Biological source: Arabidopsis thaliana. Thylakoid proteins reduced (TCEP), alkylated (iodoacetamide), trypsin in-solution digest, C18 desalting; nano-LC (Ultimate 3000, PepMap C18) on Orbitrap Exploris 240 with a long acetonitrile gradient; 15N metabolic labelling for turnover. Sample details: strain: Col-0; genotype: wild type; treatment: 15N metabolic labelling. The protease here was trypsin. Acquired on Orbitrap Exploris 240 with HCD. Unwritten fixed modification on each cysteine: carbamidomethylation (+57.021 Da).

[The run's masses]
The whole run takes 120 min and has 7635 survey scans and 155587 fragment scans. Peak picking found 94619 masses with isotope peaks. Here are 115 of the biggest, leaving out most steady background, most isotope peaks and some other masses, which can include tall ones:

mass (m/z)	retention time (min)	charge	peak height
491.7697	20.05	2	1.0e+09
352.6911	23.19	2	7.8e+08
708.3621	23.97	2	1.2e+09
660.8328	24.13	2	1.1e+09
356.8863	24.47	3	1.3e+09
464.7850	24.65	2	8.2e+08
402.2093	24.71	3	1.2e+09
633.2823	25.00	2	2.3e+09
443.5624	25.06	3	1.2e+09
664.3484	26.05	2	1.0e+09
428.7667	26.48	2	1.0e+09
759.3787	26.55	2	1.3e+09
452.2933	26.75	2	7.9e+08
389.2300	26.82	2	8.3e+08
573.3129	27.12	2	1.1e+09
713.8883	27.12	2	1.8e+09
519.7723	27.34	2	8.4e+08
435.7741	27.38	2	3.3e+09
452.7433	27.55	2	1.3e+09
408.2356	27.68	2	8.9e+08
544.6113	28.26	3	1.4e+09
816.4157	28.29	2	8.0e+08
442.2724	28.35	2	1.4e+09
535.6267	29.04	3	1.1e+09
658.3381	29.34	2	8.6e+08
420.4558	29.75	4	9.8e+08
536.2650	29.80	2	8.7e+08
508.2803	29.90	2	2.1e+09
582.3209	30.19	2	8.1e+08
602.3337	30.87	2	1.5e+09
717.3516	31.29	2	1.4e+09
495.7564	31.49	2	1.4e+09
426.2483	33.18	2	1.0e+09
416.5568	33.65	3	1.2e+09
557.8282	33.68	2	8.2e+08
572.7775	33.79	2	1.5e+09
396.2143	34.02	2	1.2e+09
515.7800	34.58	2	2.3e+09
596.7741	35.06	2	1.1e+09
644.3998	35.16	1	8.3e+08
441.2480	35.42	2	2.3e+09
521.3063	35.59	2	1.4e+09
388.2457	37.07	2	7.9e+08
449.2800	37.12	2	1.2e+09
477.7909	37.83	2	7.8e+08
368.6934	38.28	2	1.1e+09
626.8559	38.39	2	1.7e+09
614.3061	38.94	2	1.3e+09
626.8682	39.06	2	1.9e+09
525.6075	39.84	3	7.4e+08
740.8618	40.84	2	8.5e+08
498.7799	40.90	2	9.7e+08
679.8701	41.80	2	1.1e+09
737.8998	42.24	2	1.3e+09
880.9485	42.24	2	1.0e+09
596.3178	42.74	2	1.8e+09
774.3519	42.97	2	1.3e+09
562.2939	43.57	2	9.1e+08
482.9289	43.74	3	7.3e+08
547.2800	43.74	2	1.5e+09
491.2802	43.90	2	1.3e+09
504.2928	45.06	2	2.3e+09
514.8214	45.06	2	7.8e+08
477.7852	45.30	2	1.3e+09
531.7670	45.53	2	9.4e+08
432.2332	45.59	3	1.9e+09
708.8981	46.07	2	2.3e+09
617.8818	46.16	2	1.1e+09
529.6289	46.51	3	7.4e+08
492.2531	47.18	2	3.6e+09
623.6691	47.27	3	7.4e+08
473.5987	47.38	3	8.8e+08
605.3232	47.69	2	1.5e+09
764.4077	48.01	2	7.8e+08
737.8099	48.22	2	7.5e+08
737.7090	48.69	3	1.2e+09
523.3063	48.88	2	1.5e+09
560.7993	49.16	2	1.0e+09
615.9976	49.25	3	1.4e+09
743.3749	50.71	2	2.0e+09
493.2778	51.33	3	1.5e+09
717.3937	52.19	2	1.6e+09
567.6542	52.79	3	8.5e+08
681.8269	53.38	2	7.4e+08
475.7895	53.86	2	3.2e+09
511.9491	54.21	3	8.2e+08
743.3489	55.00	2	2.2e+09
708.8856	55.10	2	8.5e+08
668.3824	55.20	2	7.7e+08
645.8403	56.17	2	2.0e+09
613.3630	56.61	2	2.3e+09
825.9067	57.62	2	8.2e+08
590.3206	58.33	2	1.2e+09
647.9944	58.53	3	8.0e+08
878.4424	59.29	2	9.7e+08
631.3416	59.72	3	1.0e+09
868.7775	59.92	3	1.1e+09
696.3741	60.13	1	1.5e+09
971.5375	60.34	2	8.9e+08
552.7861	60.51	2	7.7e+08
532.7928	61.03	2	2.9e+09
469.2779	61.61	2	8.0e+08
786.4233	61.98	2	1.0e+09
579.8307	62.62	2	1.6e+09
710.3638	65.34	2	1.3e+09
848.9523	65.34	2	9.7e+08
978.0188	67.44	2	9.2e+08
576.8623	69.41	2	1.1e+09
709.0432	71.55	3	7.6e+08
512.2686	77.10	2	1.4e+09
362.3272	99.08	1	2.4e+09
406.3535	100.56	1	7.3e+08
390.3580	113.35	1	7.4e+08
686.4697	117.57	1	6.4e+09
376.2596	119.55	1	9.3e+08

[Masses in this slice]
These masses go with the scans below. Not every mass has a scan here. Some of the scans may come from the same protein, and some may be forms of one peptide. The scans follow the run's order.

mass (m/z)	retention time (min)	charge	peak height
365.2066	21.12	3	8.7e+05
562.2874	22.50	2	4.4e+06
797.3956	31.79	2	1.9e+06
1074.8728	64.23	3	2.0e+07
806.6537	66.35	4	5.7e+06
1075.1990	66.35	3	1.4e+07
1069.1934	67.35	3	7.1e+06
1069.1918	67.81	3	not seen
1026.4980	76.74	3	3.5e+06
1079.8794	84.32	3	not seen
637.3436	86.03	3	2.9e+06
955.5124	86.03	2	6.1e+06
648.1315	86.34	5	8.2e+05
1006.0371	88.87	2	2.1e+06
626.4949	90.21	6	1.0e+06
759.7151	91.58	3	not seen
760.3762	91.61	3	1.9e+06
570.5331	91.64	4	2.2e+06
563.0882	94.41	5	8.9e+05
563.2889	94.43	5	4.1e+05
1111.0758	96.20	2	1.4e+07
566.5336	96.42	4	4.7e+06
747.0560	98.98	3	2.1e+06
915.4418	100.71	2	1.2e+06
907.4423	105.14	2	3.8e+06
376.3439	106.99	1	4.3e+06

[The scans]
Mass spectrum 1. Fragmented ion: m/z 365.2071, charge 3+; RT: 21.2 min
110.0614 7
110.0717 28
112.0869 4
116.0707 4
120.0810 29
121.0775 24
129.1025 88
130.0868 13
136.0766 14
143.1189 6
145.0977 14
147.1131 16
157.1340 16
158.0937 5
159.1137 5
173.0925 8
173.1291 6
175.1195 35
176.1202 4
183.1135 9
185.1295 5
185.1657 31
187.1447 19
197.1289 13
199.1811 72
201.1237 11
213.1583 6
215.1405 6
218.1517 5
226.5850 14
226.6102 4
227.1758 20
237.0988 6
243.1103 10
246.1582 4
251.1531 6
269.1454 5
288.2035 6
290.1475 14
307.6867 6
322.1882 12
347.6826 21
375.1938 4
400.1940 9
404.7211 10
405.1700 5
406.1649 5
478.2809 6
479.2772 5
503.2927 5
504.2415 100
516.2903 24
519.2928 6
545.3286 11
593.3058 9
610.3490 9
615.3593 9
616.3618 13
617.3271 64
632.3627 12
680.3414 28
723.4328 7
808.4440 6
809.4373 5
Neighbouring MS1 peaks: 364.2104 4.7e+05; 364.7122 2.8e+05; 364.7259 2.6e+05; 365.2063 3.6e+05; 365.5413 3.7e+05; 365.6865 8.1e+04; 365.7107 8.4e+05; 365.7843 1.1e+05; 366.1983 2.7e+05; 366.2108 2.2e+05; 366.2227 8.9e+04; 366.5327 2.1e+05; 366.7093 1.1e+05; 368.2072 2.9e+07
Explained peaks:
y1	175.1195
immonium F	120.0810
y6	680.3414
a2	145.0977
y2	322.1882
y7++	404.7211
y5	593.3058
b2	173.0925
b5++	251.1531
y4	478.2809
y1-NH3	158.0937
immonium R-NH3	112.0869
Best hit: ATLKSDGVFR (high, 99%)

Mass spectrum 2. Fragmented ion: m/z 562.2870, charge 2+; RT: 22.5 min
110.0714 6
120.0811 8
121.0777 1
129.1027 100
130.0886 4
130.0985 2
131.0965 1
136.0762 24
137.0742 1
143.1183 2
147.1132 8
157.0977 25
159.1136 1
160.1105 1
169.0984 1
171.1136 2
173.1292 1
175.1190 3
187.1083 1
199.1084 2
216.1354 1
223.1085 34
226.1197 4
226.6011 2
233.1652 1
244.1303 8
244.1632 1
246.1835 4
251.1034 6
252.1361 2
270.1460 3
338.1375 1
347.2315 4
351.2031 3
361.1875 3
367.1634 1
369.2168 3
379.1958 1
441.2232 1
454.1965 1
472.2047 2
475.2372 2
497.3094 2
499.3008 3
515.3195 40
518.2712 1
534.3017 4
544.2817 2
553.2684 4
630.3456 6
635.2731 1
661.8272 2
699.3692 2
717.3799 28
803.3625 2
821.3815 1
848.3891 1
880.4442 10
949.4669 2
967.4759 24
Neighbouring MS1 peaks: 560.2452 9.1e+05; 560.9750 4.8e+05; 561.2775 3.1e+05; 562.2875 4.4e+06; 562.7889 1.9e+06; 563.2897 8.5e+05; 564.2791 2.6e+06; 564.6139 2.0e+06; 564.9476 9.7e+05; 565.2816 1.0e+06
Explained peaks:
a2	129.1027
y5	515.3195
SY-CO internal	223.1085
y7	717.3799
b2	157.0977
immonium Y	136.0762
y9	967.4759
y8	880.4442
b3	244.1303
y1	147.1132
SY internal	251.1034
y6	630.3456
b3-H2O	226.1197
y3	347.2315
y1-NH3	130.0886
y2	246.1835
PAT internal	270.1460
PATV internal	369.2168
PAT-H2O internal	252.1361
y9-H2O	949.4669
y5-H2O	497.3094
y9-H2O++	475.2372
y7-H2O	699.3692
a3	216.1354
PA internal	169.0984
VS-CO internal	159.1136
VS internal	187.1083
SYS internal	338.1375
Best hit: GVSYSDPATVK (high, 99%)

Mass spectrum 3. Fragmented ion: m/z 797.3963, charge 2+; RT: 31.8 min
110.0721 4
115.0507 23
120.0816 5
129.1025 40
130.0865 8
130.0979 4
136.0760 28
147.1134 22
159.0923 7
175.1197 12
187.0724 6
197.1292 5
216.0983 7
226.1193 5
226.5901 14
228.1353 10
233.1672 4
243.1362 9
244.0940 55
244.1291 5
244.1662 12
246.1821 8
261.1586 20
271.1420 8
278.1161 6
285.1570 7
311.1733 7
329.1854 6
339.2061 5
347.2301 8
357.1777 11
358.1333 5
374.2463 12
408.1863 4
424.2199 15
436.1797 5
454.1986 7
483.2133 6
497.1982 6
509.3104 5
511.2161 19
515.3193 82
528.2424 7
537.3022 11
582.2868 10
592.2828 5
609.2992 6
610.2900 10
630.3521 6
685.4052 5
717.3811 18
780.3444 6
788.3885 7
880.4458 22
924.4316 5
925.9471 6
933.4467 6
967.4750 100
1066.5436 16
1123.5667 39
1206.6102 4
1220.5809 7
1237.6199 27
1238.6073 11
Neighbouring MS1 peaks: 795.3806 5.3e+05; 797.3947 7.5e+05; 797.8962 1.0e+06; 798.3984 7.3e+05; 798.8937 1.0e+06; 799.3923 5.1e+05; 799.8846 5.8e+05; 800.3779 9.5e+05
Relative to scan 2, the neutral mass is about 470.22 Da heavier. Shared peaks include scan 2's y1, y2, y3, y5, y6, y7, y8 and y9.
Explained peaks:
y9	967.4750
y5	515.3193
b3	244.0940
y1-H2O	129.1025
y11	1123.5667
immonium Y	136.0760
y12	1237.6199
b2	115.0507
y1	147.1134
y8	880.4458
b6-NH3	511.2161
y7	717.3811
y10	1066.5436
b4	357.1777
LN internal	228.1353
b7-NH3	610.2900
EL internal	243.1362
y3	347.2301
NGV internal	271.1420
y1-NH3	130.0865
y2	246.1821
b6	528.2424
b5-NH3	454.1986
precursor-H2O++	788.3885
y12-NH3	1220.5809
LNG internal	285.1570
a3	216.0983
y6	630.3521
b7-H2O	609.2992
GE internal	187.0724
a4	329.1854
GVS-H2O internal	226.1193
GVS internal	244.1291
Best hit: GGELNGVSYSDPATVK (high, 99%)

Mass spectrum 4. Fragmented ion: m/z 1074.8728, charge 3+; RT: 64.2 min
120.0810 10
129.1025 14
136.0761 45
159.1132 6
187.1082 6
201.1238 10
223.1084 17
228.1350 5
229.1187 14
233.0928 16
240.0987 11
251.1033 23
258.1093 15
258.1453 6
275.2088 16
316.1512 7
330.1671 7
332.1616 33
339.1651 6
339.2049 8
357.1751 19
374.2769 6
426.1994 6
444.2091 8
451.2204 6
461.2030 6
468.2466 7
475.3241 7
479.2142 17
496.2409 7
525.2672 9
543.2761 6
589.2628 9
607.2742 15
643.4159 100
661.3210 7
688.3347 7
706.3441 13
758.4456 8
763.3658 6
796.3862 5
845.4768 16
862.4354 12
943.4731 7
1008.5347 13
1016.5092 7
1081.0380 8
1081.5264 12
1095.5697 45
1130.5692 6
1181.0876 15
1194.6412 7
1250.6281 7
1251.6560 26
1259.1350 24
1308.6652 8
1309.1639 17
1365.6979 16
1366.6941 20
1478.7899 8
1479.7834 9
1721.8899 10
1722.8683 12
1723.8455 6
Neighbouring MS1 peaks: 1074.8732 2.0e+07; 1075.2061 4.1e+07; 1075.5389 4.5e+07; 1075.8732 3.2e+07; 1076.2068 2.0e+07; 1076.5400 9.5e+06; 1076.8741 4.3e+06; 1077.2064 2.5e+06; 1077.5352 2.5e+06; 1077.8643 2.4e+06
Explained peaks:
y6	643.4159
y10	1095.5697
immonium Y	136.0761
b3-H2O	332.1616
y12	1251.6560
y24++	1259.1350
b2	251.1033
y13 13C	1366.6941
VEQ internal	357.1751
y25++ 13C	1309.1639
a2	223.1084
b4	479.2142
y2	275.2088
y8	845.4768
b2-H2O	233.0928
y13	1365.6979
b5	607.2742
EQ internal	258.1093
y22++	1181.0876
VE internal	229.1187
y1-H2O	129.1025
y9	1008.5347
b6	706.3441
b8	862.4354
EQ-H2O internal	240.0987
VT internal	201.1238
y17	1721.8899
immonium F	120.0810
y14 13C	1479.7834
b5-H2O	589.2628
y25++	1308.6652
y20++	1081.0380
y7	758.4456
y14	1478.7899
SVEQ internal	444.2091
SVE internal	316.1512
y4	475.3241
b6-H2O	688.3347
y11	1194.6412
y19++	1016.5092
TVE internal	330.1671
y24-NH3++	1250.6281
b7	763.3658
SV-CO internal	159.1132
b4-H2O	461.2030
a4	451.2204
SV internal	187.1082
VEQ-H2O internal	339.1651
GVT internal	258.1453
y21++	1130.5692
y3	374.2769
QV internal	228.1350
Best hit: YSVEQVGVTVEFYGGELNGVSYSDPATVKK (high, 99%)

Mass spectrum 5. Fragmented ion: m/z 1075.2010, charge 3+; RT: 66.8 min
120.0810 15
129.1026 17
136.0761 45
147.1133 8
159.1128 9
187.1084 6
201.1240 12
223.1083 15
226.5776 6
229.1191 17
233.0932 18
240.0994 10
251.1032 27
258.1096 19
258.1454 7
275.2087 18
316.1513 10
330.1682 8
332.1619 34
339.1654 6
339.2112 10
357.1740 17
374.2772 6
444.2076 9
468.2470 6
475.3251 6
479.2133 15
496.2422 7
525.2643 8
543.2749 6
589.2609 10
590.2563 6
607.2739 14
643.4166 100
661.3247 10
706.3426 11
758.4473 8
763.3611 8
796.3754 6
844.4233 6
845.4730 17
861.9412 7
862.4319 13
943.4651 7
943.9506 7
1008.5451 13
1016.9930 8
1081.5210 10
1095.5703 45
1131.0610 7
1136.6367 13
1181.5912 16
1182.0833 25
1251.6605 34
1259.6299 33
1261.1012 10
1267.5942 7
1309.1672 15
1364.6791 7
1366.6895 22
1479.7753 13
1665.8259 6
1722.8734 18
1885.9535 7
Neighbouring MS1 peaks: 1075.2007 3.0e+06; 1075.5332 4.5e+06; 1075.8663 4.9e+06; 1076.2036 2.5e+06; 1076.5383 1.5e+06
Against scan 4, the neutral mass is about 0.98 Da heavier. The peaks in common include scan 4's y3, y4, y6, y7, y8, y9, y10 and y12. Moved by the same mass, divided by the ion's charge: that scan's y13 to 1366.6895, y14 to 1479.7753, y17 to 1722.8734, y19++ to 1016.9930, y20++ to 1081.5210.
Explained peaks:
y6	643.4166
immonium Y	136.0761
y10	1095.5703
y12	1251.6605
b3-H2O	332.1619
y24++	1259.6299
b2	251.1032
y22++ 13C	1182.0833
y13	1366.6895
EQ internal	258.1096
b2-H2O	233.0932
y17	1722.8734
y2	275.2087
VE internal	229.1191
y1-H2O	129.1026
y8	845.4730
y22++	1181.5912
a2	223.1083
b4	479.2133
y25++	1309.1672
immonium F	120.0810
b5	607.2739
y9	1008.5451
y14	1479.7753
b8	862.4319
VT internal	201.1240
b6	706.3426
b5-H2O	589.2609
y20++	1081.5210
EQ-H2O internal	240.0994
SVE internal	316.1513
SVEQ internal	444.2076
SV-CO internal	159.1128
TVE internal	330.1682
y19++	1016.9930
y1	147.1133
b7	763.3611
y7	758.4473
y21++	1131.0610
y26-NH3++	1364.6791
y18++	943.4651
GVT internal	258.1454
y17++	861.9412
SV internal	187.1084
y3	374.2772
b8-H2O	844.4233
y4	475.3251
y16	1665.8259
Best hit: YSVEQVGVTVEFYGGELN[Deamidated]GVSYSDPATVKK (high, 99%)

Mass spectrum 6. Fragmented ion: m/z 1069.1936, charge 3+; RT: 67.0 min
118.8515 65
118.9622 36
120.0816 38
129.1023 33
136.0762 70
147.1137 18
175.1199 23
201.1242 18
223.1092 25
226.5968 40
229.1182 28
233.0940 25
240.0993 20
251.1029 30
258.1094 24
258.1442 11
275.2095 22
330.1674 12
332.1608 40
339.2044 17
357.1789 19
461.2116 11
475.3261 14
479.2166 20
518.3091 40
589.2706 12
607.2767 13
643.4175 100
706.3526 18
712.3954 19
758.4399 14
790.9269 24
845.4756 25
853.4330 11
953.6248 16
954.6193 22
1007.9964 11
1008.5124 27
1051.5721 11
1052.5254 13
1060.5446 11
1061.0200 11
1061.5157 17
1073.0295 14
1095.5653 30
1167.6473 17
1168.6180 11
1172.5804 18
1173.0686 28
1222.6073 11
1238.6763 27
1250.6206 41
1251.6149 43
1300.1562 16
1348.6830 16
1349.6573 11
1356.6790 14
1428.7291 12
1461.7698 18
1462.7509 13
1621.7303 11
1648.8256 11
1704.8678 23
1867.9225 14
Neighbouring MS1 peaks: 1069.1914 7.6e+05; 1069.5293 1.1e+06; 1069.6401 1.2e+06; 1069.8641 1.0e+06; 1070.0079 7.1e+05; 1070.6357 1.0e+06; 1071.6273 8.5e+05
Compared with scan 4, this peptide measures about 17.04 Da lighter. Recurring here: that scan's b5, b6, y2, y4, y6, y7, y8 and y10. Moved by the same mass, divided by the ion's charge: that scan's y13 to 1348.6830, y14 to 1461.7698, y17 to 1704.8678, y19++ to 1007.9964, y22++ to 1172.5804.
Explained peaks:
y6	643.4175
immonium Y	136.0762
y24++	1250.6206
b3-H2O	332.1608
immonium F	120.0816
y1-H2O	129.1023
b2	251.1029
y10	1095.5653
VE internal	229.1182
b2-H2O	233.0940
y8	845.4756
a2	223.1092
EQ internal	258.1094
y17	1704.8678
y2	275.2095
b4	479.2166
EQ-H2O internal	240.0993
VEQ internal	357.1789
VT internal	201.1242
y22++	1172.5804
y14	1461.7698
b6	706.3526
y1	147.1137
y25++	1300.1562
y13	1348.6830
y18	1867.9225
y4	475.3261
y7	758.4399
b5	607.2767
TVE internal	330.1674
b5-H2O	589.2706
b4-H2O	461.2116
GVT internal	258.1442
y19++	1007.9964
Best hit: YSVEQVGVTVEFYGGELN[Ammonia-loss]GVSYSDPATVKK (medium, 70%) or other (very low, 30%)

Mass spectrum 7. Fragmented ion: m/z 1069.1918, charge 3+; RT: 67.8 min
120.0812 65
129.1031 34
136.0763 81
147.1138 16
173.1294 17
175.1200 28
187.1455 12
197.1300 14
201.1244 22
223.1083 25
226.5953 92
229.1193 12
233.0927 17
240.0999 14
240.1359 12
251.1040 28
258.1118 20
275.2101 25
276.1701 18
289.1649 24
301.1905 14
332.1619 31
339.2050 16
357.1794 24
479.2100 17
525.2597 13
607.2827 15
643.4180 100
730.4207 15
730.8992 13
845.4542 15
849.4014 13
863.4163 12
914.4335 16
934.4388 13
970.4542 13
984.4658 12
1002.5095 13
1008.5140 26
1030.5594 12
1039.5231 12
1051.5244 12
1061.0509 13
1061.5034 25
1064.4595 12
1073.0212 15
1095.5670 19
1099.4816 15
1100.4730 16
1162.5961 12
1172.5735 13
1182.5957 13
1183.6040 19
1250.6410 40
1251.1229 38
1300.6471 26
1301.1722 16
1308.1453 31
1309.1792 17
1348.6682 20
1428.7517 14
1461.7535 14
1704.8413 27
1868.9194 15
Explained peaks:
y6	643.4180
immonium Y	136.0763
immonium F	120.0812
y1-H2O	129.1031
b3-H2O	332.1619
b2	251.1040
y17	1704.8413
y2	275.2101
a2	223.1083
VEQ internal	357.1794
y13	1348.6682
y10	1095.5670
b4	479.2100
b2-H2O	233.0927
y1	147.1138
b5	607.2827
y14	1461.7535
y18++	934.4388
y22++	1172.5735
Best hit: YSVEQVGVTVEFYGGELN[Ammonia-loss]GVSYSDPATVKK (low, 40%) or other (low, 60%)

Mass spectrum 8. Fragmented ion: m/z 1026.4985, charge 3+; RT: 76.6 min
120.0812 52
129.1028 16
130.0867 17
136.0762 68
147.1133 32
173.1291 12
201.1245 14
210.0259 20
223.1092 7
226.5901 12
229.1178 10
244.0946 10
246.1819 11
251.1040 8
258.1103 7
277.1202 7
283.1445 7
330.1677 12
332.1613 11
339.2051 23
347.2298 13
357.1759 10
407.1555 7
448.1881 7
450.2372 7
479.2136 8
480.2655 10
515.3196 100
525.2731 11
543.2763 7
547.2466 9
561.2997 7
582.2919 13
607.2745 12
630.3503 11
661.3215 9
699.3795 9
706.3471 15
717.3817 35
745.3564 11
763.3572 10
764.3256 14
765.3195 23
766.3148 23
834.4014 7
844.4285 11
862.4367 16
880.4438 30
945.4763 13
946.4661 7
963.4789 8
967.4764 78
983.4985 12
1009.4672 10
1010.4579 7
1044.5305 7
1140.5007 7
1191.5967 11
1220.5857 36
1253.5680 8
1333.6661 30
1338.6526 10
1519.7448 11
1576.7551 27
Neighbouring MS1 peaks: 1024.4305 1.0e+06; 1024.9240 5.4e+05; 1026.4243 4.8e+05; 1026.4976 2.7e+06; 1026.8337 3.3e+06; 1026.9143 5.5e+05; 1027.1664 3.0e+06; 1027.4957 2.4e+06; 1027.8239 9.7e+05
Relative to scan 4, the neutral mass is about 145.12 Da lighter. Recurring here: scan 4's b2, b4, b5, b6, b7 and b8. Shifted by that mass: scan 4's y13 to 1220.5857 (y12 here), y14 to 1333.6661 (y13 here), y17 to 1576.7551 (y16 here).
Explained peaks:
y5	515.3196
y9	967.4764
immonium Y	136.0762
immonium F	120.0812
y12	1220.5857
y7	717.3817
y1	147.1133
y13	1333.6661
y8	880.4438
y16	1576.7551
y1-NH3	130.0867
b8	862.4367
y1-H2O	129.1028
b6	706.3471
y4-NH3++	201.1245
y3	347.2298
b9-H2O	945.4763
TVE internal	330.1677
b5	607.2745
b11	1191.5967
b3-H2O	332.1613
y6	630.3503
y15	1519.7448
y2	246.1819
b8-H2O	844.4285
b7-H2O	745.3564
b7	763.3572
b12	1338.6526
VE internal	229.1178
VEQ internal	357.1759
GGE internal	244.0946
b9	963.4789
b2	251.1040
b4	479.2136
EQ internal	258.1103
YGGE internal	407.1555
EF internal	277.1202
a2	223.1092
b9-NH3	946.4661
b10-H2O	1044.5305
Best hit: YSVEQVGVTVEFYGGELN[Ammonia-loss]GVSYSDPATVK (medium, 70%) or other (very low, 30%)

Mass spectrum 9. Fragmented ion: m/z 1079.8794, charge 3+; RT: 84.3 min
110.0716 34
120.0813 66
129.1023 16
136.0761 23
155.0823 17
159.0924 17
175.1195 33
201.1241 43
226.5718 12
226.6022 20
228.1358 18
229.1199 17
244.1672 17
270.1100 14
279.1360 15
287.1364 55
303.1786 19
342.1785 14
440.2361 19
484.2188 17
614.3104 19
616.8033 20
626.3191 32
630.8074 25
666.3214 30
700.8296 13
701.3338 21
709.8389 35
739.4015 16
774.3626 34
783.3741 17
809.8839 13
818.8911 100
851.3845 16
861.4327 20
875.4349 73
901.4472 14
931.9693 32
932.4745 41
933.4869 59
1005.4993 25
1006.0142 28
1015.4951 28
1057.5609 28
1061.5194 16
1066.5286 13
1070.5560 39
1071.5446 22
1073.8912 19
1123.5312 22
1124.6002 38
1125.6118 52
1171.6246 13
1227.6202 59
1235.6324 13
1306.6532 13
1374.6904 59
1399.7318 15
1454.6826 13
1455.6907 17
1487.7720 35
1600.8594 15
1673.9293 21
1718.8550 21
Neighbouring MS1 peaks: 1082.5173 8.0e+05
Explained peaks:
b15++	818.8911
b16++	875.4349
immonium F	120.0813
y8	933.4869
y11	1374.6904
y10	1227.6202
b17++ 13C	932.4745
y12	1487.7720
b13++	709.8389
immonium H	110.0716
b14-H2O++	774.3626
y1	175.1195
b17++	931.9693
y5	626.3191
b12++	666.3214
y18++	1057.5609
b11++	630.8074
b18++	1005.4993
b10	1123.5312
b13-NH3++	701.3338
y4	440.2361
y10++	614.3104
y3	303.1786
immonium W	159.0924
b14++	783.3741
y6	739.4015
y13	1600.8594
b8-H2O	901.4472
b13-H2O++	700.8296
b15-H2O++	809.8839
b9	1066.5286
Best hit: SSPRGWFTFGHASFALLFFFGHIWHGAR as its M+1 isotope (high, 99%)

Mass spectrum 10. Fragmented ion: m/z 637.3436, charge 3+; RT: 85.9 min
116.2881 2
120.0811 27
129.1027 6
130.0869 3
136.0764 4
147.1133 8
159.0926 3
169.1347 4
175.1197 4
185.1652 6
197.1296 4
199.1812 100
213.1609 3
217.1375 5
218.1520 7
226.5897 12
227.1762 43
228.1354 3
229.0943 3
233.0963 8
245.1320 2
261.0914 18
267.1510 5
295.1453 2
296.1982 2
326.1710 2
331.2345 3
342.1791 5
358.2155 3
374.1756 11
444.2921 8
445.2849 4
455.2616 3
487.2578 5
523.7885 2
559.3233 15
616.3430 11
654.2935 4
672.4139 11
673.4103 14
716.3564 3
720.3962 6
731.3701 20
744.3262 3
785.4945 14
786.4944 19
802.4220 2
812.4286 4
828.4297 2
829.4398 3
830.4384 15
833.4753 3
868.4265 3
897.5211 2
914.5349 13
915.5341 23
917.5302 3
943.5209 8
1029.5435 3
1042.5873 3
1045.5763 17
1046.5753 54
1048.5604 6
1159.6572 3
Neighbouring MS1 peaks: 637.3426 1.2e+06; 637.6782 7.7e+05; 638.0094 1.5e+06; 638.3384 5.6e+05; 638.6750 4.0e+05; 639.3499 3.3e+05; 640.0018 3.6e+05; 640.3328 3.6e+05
Explained peaks:
immonium F	120.0811
y7	731.3701
y5	559.3233
y8	830.4384
y6	616.3430
y9	943.5209
y4	444.2921
a2	267.1510
y1	175.1197
b5-H2O	654.2935
y8-H2O	812.4286
y10	1042.5873
b7	868.4265
b2	295.1453
PVV internal	296.1982
Best hit: FFETFPVVLVDGDGIVR (high, 99%)

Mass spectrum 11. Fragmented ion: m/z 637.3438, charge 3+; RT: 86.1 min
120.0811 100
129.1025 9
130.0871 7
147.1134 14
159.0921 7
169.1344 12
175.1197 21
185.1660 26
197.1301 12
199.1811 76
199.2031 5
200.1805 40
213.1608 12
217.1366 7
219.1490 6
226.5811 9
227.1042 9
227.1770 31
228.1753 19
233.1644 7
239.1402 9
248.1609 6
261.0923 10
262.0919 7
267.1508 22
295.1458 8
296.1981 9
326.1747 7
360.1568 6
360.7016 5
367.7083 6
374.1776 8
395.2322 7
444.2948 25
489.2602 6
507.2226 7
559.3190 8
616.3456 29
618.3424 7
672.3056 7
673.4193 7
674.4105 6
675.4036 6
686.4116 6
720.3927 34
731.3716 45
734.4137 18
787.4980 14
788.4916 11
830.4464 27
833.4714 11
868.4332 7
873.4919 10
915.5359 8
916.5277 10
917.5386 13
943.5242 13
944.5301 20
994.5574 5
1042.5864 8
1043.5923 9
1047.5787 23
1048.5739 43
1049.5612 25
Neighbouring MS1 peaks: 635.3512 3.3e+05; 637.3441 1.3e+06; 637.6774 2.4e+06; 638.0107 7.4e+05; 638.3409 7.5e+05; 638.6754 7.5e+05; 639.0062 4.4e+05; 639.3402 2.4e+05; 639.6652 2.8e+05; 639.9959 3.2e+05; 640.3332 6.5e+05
The same precursor as scan 10 and at about the same time. Recurring here: that scan's y1, y4, y5, y6, y7, y8, y9 and y10.
Explained peaks:
immonium F	120.0811
y7	731.3716
y6	616.3456
y8	830.4464
y4	444.2948
a2	267.1508
y1	175.1197
y9	943.5242
PVV internal	296.1981
y10 13C	1043.5923
y5	559.3190
y10	1042.5864
b2	295.1458
b7	868.4332
b5	672.3056
b4-H2O	507.2226
Best hit: FFETFPVVLVDGDGIVR (high, 99%)

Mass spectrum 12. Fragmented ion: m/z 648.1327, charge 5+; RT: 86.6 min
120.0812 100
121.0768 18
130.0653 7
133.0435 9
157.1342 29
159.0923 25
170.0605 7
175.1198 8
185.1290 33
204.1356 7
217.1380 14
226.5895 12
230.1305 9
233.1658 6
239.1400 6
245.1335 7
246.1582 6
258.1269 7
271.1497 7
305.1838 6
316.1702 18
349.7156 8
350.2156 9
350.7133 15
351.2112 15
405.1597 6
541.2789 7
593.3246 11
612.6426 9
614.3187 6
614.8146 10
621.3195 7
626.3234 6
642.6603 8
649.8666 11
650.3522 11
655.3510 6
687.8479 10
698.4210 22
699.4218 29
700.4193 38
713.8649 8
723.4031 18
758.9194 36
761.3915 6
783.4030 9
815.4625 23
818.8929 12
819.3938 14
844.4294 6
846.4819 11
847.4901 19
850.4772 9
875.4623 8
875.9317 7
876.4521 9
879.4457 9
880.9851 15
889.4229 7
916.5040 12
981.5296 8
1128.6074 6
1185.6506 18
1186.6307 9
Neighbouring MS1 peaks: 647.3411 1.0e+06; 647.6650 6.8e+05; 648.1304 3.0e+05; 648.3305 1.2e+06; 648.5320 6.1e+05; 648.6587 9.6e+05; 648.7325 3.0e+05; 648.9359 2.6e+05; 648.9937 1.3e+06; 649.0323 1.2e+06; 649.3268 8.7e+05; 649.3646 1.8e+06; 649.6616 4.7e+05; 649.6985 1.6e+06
Explained peaks:
immonium F	120.0812
immonium W	159.0923
b15++ 13C	819.3938
b15++	818.8929
y11++	687.8479
y7	876.4521
y1	175.1198
y10++	614.3187
y2	246.1582
y5	626.3234
Best hit: SSPRGWFTFGHASFALLFFFGHIWHGAR (fairly high, 90%)

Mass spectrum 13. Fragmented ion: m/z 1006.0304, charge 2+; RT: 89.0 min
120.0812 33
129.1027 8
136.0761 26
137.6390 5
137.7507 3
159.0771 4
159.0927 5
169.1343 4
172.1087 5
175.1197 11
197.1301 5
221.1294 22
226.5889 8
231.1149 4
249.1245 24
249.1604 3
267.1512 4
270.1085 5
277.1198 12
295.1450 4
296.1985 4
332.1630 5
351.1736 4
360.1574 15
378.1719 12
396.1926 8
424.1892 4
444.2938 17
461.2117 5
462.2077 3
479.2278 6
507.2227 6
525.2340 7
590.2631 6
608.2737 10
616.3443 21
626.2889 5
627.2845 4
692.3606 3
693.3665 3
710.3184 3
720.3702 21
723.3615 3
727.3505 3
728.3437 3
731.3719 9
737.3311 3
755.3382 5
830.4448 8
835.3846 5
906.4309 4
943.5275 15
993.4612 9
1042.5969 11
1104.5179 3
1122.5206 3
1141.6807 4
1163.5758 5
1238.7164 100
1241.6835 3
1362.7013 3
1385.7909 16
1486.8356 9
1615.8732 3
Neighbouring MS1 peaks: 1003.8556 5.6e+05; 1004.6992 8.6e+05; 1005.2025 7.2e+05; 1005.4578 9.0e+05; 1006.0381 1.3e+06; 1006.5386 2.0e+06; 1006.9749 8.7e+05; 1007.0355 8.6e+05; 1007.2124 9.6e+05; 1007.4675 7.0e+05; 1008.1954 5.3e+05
Compared with scan 11, this peptide measures about 101.04 Da heavier. Shared peaks include that scan's y1, y4, y6, y7, y8, y9 and y10. Shifted by that mass: scan 11's b2 to 396.1926 (b3 here).
Explained peaks:
y12	1238.7164
immonium F	120.0812
b2	249.1245
a2	221.1294
y6	616.3443
y4	444.2938
y13	1385.7909
y9	943.5275
FE internal	277.1198
y10	1042.5969
y1	175.1197
b5-H2O	608.2737
y14	1486.8356
y7	731.3719
y8	830.4448
b3	396.1926
b4	525.2340
b4-H2O	507.2227
b6-H2O	755.3382
b5	626.2889
PV internal	197.1301
FF internal	295.1450
FF-CO internal	267.1512
PV-CO internal	169.1343
b2-H2O	231.1149
FFE internal	424.1892
PVV internal	296.1985
y15	1615.8732
Best hit: TFFETFPVVLVDGDGIVR (high, 99%)

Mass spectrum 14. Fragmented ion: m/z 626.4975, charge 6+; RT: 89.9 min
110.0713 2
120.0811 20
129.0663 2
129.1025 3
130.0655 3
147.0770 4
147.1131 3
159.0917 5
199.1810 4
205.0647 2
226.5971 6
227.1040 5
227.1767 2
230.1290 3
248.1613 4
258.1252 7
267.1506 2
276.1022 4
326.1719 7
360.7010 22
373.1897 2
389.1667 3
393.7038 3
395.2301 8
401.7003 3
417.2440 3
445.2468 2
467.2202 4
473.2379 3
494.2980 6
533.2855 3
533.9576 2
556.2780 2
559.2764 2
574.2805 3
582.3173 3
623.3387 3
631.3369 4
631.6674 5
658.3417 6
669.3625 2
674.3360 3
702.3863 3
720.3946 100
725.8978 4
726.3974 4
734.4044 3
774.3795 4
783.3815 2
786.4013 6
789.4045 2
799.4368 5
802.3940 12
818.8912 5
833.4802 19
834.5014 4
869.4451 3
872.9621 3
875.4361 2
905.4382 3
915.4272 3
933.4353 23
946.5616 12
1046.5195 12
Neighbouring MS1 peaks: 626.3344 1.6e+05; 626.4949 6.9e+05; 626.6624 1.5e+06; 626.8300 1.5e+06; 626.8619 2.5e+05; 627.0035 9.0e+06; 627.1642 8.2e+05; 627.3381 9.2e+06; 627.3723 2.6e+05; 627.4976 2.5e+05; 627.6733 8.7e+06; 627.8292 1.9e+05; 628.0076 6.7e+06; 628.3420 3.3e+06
Explained peaks:
immonium F	120.0811
immonium W	159.0917
y15+++ 13C	631.6674
y13++	799.4368
b15++	818.8912
y12++ 13C	726.3974
b14-H2O++	774.3795
y12++	725.8978
a2	147.0770
y15+++	631.3369
y14+++	582.3173
y14++	872.9621
y13+++	533.2855
b16++	875.4361
immonium H	110.0713
b14++	783.3815
Best hit: SSPRGWFTFGHASFALLFFFGHIWHGARTLFR (low, 60%) or other (low, 40%)
Probably co-isolated: WAMLGVAGM[Oxidation]LLPEVFTK (3+, m/z 627.00): y1 147.1131, y2 248.1613, b2 258.1252, b3 389.1667, y3 395.2301, y4 494.2980, b5 559.2764, b6 658.3417, y6 720.3946, b8 786.4013, y7 833.4802, b9 933.4353, y8 946.5616, b10 1046.5195

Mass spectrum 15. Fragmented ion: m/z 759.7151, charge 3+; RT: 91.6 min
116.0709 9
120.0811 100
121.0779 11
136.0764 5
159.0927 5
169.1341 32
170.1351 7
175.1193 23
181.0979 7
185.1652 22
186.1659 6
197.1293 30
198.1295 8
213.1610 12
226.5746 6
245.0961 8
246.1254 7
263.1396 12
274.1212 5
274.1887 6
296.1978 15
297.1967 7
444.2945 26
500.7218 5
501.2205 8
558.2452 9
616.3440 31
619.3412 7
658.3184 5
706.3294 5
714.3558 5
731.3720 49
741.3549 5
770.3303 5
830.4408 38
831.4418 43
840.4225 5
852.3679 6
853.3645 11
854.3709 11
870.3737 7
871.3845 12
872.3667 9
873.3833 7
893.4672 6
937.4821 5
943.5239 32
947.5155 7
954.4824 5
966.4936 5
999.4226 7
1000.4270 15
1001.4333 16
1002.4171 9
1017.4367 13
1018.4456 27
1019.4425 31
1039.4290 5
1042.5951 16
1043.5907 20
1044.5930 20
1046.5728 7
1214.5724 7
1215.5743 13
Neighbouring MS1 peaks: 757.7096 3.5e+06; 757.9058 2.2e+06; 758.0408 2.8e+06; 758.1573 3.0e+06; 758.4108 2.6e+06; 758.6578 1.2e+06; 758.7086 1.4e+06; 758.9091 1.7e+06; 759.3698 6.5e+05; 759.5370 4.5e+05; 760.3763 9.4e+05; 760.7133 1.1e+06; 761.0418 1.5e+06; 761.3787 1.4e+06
Against scan 13, this peptide measures about 266.08 Da heavier. Recurring here: scan 13's y1, y4, y6, y7, y8, y9 and y10.
Explained peaks:
immonium F	120.0811
y7	731.3720
y8	830.4408
y9	943.5239
y6	616.3440
y4	444.2945
y1	175.1193
y10 13C2	1044.5930
y10 13C	1043.5907
y10	1042.5951
PVV internal	296.1978
b2	245.0961
b2-CH4SO	181.0979
y2	274.1887
y17++	966.4936
b8	1039.4290
Best hit: M[Oxidation]PTFFETFPVVLVDGDGIVR + a sodium ion in place of a proton (+21.982 Da) (site open) (fairly high, 85%) or other (very low, 15%)

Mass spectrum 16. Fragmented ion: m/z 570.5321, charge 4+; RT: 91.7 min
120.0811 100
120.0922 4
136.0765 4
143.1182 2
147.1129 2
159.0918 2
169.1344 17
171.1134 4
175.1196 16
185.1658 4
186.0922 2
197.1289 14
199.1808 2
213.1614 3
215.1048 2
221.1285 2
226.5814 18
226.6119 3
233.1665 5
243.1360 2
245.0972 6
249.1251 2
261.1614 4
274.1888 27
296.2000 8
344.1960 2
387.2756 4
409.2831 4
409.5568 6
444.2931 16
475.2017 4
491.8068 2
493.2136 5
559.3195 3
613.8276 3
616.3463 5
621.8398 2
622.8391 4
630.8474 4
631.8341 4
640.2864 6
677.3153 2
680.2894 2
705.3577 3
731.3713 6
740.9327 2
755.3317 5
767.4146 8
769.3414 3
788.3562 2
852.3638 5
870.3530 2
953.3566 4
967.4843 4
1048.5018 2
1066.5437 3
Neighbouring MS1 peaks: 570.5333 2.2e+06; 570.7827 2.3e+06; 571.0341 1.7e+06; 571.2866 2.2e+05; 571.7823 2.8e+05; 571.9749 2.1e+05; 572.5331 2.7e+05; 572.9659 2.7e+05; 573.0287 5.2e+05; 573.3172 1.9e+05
Relative to scan 15, this peptide measures about 1.98 Da heavier. The peaks in common include scan 15's b2, y1, y2, y4 and y6.
Explained peaks:
immonium F	120.0811
y2	274.1888
PV-CO internal	169.1344
y4	444.2931
y1	175.1196
PV internal	197.1289
PVV internal	296.2000
b2	245.0972
b5	640.2864
y7	755.3317
b4	493.2136
y6	616.3463
b7-H2O	852.3638
b4-H2O	475.2017
VL-CO internal	185.1658
y12++	631.8341
GI internal	171.1134
y9	967.4843
PVVL internal	409.2831
y12-H2O++	622.8391
y3	387.2756
VL internal	213.1614
y10	1066.5437
y5	559.3195
GI-CO internal	143.1182
b7	870.3530
TF internal	249.1251
TF-CO internal	221.1285
FPV internal	344.1960
Best hit: M[Oxidation]PTFFETFPVVLVDGDGIVR + an aluminium ion in place of three protons (+23.958 Da) (site open) (fairly high, 85%) or other (very low, 15%)

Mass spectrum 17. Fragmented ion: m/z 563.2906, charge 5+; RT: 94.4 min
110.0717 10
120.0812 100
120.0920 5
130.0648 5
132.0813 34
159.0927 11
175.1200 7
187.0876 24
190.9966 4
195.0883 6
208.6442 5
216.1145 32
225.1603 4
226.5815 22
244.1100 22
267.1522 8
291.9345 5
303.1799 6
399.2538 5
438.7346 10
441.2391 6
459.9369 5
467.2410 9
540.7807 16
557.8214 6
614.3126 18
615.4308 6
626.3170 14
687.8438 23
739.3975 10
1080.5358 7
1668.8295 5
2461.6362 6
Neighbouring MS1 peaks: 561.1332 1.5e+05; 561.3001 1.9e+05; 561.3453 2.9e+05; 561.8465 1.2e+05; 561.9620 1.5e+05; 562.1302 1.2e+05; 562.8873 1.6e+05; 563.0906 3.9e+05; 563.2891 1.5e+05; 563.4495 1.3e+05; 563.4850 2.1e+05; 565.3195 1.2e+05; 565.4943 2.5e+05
Explained peaks:
immonium F	120.0812
a2	216.1145
y11++	687.8438
b2	244.1100
y10++	614.3126
y9++	540.7807
y5	626.3170
immonium W	159.0927
immonium H	110.0717
y7++	438.7346
y6	739.3975
y8++	467.2410
y9	1080.5358
y1	175.1200
y3	303.1799
GH internal	195.0883
Best hit: GWFTFGHASFALLFFFGHIWHGAR as its M+3 isotope (fairly high, 90%)

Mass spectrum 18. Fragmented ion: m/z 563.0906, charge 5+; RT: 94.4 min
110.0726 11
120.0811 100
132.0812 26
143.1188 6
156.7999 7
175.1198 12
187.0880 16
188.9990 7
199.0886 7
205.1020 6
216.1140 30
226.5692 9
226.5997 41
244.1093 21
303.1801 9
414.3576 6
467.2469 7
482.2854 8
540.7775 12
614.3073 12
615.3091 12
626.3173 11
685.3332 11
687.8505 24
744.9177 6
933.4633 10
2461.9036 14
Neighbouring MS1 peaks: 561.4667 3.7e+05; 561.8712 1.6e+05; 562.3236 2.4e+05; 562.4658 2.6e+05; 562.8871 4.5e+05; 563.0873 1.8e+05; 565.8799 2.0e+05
Explained peaks:
immonium F	120.0811
a2	216.1140
y11++	687.8505
b2	244.1093
y1	175.1198
y9++	540.7775
y10++	614.3073
y5	626.3173
immonium H	110.0726
y3	303.1801
y8++	467.2469
Best hit: GWFTFGHASFALLFFFGHIWHGAR as its M+2 isotope (fairly high, 90%)

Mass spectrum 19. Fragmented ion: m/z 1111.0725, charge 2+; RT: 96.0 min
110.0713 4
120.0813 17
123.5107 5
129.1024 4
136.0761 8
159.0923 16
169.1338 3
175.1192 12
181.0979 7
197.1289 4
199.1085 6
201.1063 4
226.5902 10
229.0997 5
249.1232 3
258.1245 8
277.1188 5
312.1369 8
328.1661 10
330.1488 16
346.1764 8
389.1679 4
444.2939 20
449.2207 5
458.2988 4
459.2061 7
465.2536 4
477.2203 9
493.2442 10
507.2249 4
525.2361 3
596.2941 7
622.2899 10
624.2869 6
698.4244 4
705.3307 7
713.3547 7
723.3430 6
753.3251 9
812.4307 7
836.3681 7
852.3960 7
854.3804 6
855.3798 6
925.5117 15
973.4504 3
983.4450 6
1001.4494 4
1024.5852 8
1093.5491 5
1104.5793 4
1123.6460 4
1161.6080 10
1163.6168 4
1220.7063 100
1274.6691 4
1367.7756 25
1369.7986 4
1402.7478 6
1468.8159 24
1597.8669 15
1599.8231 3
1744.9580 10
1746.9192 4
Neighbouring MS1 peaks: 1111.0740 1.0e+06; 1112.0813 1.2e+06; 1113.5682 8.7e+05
Explained peaks:
y12	1220.7063
y13	1367.7756
y14	1468.8159
y4	444.2939
immonium F	120.0813
b3	330.1488
y15	1597.8669
y9	925.5117
y1	175.1192
y16	1744.9580
PTFFE internal	622.2899
PTFF internal	493.2442
PTF-H2O internal	328.1661
b6	753.3251
b4	477.2203
PTF internal	346.1764
b3-H2O	312.1369
y10	1024.5852
b7-H2O	836.3681
b4-H2O	459.2061
a5	596.2941
y8	812.4307
y7	713.3547
PT-H2O internal	181.0979
b7 13C	855.3798
b7	854.3804
b5	624.2869
b8-H2O	983.4450
PT internal	199.1085
a4	449.2207
FE internal	277.1188
b2	229.0997
y11	1123.6460
a2	201.1063
PV internal	197.1289
b8	1001.4494
TFFE internal	525.2361
TF internal	249.1232
a8	973.4504
PV-CO internal	169.1338
Best hit: MPTFFETFPVVLVD[Dehydrated]GDGIVR (low, 45%) or MPTFFETFPVVLVDGD[Dehydrated]GIVR (low, 45%)
The site of the modification is ambiguous.

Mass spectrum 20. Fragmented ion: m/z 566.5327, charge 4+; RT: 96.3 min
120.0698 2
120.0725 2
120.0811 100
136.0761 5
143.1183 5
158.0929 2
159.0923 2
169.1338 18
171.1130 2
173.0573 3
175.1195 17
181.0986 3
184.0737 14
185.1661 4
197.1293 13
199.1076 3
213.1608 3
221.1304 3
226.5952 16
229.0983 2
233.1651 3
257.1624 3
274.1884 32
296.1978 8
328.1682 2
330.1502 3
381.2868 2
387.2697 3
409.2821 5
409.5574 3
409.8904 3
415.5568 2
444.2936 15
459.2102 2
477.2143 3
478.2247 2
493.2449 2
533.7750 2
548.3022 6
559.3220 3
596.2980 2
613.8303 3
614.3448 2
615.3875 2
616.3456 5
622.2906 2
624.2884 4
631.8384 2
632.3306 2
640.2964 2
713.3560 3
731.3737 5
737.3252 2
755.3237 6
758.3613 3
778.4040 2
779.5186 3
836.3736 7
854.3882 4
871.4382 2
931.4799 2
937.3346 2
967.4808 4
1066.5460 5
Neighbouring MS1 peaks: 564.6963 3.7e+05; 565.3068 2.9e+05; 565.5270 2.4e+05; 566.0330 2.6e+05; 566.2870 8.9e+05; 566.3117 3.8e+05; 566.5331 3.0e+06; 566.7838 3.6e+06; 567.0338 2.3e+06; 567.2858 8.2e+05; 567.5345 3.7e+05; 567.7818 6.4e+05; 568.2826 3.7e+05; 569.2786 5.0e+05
Relative to scan 16, the neutral mass is about 16.00 Da lighter. Shared peaks include that scan's y3, y4, y5, y6, y7, y9, y10 and y12++. Moved by the same mass: scan 16's b2 to 229.0983, b4 to 477.2143, b5 to 624.2884.
Explained peaks:
immonium F	120.0811
y2	274.1884
PV-CO internal	169.1338
y1	175.1195
y4	444.2936
PV internal	197.1293
PVV internal	296.1978
b7-H2O	836.3736
y7	755.3237
GI-CO internal	143.1183
y6	616.3456
PVVL internal	409.2821
y10	1066.5460
b7	854.3882
b5	624.2884
VL-CO internal	185.1661
y9	967.4808
y2-NH3	257.1624
VL internal	213.1608
y5	559.3220
y3	387.2697
PT-H2O internal	181.0986
b4	477.2143
PT internal	199.1076
GD internal	173.0573
b3	330.1502
y10++	533.7750
GI internal	171.1130
b4-H2O	459.2102
PTFFE internal	622.2906
PTFF internal	493.2449
b2	229.0983
y12++	631.8384
y1-NH3	158.0929
y7-H2O	737.3252
Best hit: MPTFFETFPVVLVDGDGIVR and an aluminium ion in place of three protons (+23.958 Da), position not fixed by the fragments (fairly high, 90%)

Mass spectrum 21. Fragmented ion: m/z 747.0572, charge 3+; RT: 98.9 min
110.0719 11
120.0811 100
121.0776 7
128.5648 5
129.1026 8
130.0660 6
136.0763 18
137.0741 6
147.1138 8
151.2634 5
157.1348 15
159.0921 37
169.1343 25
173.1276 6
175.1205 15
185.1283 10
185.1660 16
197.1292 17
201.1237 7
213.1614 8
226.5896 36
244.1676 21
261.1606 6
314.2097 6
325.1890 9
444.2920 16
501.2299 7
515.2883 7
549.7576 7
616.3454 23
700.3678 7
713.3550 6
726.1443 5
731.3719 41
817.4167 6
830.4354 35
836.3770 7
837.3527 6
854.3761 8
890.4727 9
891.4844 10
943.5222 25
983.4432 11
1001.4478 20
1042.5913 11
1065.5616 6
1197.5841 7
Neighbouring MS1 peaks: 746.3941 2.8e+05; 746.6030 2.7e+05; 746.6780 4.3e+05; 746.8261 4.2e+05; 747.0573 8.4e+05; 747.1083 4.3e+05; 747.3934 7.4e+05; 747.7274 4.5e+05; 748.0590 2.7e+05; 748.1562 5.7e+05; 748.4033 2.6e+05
Against scan 20, this peptide measures about 23.95 Da lighter. Recurring here: scan 20's b7, y1, y4 and y6. Moved by the same mass: scan 20's y7 to 731.3719, y9 to 943.5222, y10 to 1042.5913.
Explained peaks:
immonium F	120.0811
y7	731.3719
y8	830.4354
y9	943.5222
PV-CO internal	169.1343
y6	616.3454
b8	1001.4478
PV internal	197.1292
y4	444.2920
VL-CO internal	185.1660
y1	175.1205
y10	1042.5913
b8-H2O	983.4432
VL internal	213.1614
b7	854.3761
b7-H2O	836.3770
b10	1197.5841
y7-H2O	713.3550
Best hit: MPTFFETFPVVLVDGDGIVR (fairly high, 90%)

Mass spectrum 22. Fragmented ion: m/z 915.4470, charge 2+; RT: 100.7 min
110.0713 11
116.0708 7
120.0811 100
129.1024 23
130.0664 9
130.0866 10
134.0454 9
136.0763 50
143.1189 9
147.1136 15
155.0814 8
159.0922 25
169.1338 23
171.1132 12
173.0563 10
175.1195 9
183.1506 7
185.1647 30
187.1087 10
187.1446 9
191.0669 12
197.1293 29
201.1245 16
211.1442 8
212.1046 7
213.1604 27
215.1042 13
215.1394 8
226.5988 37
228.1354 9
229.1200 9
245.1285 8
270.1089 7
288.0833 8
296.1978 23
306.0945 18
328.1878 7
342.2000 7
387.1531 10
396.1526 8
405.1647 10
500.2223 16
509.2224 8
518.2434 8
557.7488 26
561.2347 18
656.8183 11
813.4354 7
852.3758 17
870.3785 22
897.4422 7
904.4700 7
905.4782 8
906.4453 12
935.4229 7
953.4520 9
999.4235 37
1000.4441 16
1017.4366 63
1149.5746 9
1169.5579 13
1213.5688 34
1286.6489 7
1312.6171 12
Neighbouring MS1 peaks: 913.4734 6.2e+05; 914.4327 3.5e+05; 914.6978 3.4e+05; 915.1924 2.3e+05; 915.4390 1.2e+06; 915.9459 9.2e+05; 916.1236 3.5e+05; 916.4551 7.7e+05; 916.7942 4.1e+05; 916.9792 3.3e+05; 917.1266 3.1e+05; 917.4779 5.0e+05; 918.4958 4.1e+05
Explained peaks:
immonium F	120.0811
b8	1017.4366
b8-H2O	999.4235
b10	1213.5688
PVV internal	296.1978
b7	870.3785
y3	306.0945
b7-H2O	852.3758
precursor-H2O++	906.4453
b11	1312.6171
y2	191.0669
y2-H2O	173.0563
y4-H2O	387.1531
y4	405.1647
y1	134.0454
y5	518.2434
y3-H2O	288.0833
y8	813.4354
LVD internal	328.1878
Best hit: M[Oxidation]PTFFETFPVVLVDGD (fairly high, 95%) or MP[Oxidation]TFFETFPVVLVDGD (very low, 5%)
The site of the modification is ambiguous.

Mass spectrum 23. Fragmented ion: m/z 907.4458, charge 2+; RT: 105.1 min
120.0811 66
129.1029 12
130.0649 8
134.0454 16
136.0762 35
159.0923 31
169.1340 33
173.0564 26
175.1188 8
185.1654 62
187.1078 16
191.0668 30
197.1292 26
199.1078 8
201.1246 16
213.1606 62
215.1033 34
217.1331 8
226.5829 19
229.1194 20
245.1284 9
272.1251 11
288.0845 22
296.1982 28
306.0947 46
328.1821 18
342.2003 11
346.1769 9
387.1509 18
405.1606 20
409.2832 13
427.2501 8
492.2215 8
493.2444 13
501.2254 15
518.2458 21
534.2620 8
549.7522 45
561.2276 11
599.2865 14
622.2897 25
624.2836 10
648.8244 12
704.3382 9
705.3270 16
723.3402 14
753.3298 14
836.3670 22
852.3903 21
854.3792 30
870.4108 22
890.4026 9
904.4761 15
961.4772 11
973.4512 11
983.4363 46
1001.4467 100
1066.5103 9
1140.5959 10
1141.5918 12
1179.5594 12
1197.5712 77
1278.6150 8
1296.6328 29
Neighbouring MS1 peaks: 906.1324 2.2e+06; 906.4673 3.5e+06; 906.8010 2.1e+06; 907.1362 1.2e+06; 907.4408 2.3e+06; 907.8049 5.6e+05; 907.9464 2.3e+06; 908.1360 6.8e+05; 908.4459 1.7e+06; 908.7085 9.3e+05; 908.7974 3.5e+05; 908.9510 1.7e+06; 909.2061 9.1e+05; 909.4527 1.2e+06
Against scan 22, the neutral mass is about 16.00 Da lighter. The peaks in common include scan 22's y1, y2, y3, y4 and y5. Shifted by that mass: scan 22's b7 to 854.3792, b8 to 1001.4467, b10 to 1197.5712, b11 to 1296.6328.
Explained peaks:
b8	1001.4467
b10	1197.5712
immonium F	120.0811
VL-CO internal	185.1654
VL internal	213.1606
y3	306.0947
b8-H2O	983.4363
VD internal	215.1033
PV-CO internal	169.1340
y2	191.0668
b7	854.3792
b11	1296.6328
PVV internal	296.1982
PV internal	197.1292
y2-H2O	173.0564
PTFFE internal	622.2897
y3-H2O	288.0845
b7-H2O	836.3670
y5	518.2458
y4	405.1606
y4-H2O	387.1509
y1	134.0454
VD-CO internal	187.1078
b6	753.3298
PTFFET internal	723.3402
PVVL internal	409.2832
PTFF internal	493.2444
b10-H2O	1179.5594
VDG internal	272.1251
a8	973.4512
b5	624.2836
FP internal	245.1284
PTF internal	346.1769
b11-H2O	1278.6150
PT internal	199.1078
FP-CO internal	217.1331
Best hit: MPTFFETFPVVLVDGD (high, 98%)

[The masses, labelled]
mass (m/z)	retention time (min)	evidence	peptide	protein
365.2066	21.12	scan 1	ATLKSDGVFR	psbB
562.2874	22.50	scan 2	GVSYSDPATVK	psbB
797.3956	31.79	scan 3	GGELNGVSYSDPATVK	psbB
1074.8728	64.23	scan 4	YSVEQVGVTVEFYGGELNGVSYSDPATVKK	psbB
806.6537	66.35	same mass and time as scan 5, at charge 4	YSVEQVGVTVEFYGGELN[Deamidated]GVSYSDPATVKK	psbB
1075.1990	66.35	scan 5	YSVEQVGVTVEFYGGELN[Deamidated]GVSYSDPATVKK	psbB
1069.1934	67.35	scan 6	YSVEQVGVTVEFYGGELN[Ammonia-loss]GVSYSDPATVKK (uncertain)	psbB, if the peptide is right
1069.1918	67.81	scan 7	YSVEQVGVTVEFYGGELN[Ammonia-loss]GVSYSDPATVKK (only a guess)	psbB, if the peptide is right
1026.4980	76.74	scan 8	YSVEQVGVTVEFYGGELN[Ammonia-loss]GVSYSDPATVK (uncertain)	psbB, if the peptide is right
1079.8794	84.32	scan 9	SSPRGWFTFGHASFALLFFFGHIWHGAR as its M+1 isotope	psbB
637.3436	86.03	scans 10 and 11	FFETFPVVLVDGDGIVR	psbB
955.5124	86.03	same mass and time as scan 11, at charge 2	FFETFPVVLVDGDGIVR	psbB
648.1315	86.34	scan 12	SSPRGWFTFGHASFALLFFFGHIWHGAR	psbB
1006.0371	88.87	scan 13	TFFETFPVVLVDGDGIVR	psbB
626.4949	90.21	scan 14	SSPRGWFTFGHASFALLFFFGHIWHGARTLFR (uncertain)	psbB, if the peptide is right
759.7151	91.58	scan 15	M[Oxidation]PTFFETFPVVLVDGDGIVR with a sodium ion in place of a proton (+21.982 Da) (unlocalised)	psbB
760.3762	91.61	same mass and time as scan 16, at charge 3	M[Oxidation]PTFFETFPVVLVDGDGIVR, carrying an aluminium ion in place of three protons (+23.958 Da) at an undetermined site	psbB
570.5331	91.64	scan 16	M[Oxidation]PTFFETFPVVLVDGDGIVR and an aluminium ion in place of three protons (+23.958 Da), position not fixed by the fragments	psbB
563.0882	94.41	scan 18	GWFTFGHASFALLFFFGHIWHGAR as its M+2 isotope	psbB
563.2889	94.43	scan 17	GWFTFGHASFALLFFFGHIWHGAR as its M+3 isotope	psbB
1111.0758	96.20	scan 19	MPTFFETFPVVLVD[Dehydrated]GDGIVR (site uncertain)	psbB
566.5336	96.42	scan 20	MPTFFETFPVVLVDGDGIVR, carrying an aluminium ion in place of three protons (+23.958 Da) at an undetermined site	psbB
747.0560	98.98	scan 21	MPTFFETFPVVLVDGDGIVR	psbB
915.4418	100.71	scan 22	M[Oxidation]PTFFETFPVVLVDGD (site uncertain)	psbB
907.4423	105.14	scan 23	MPTFFETFPVVLVDGD	psbB
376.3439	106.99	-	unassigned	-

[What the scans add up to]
- Scans 1, 2, 3, 4, 5, 9, 10, 11, 12, 13, 15, 16, 17, 18, 19, 20, 21, 22 and 23: 10 peptides of Photosystem II CP47 reaction center protein (psbB, P56777). These scans cover residues 359-378, 390-419 and 435-472 of its 508 residues. Scans 6, 7, 8 and 14 may belong here too.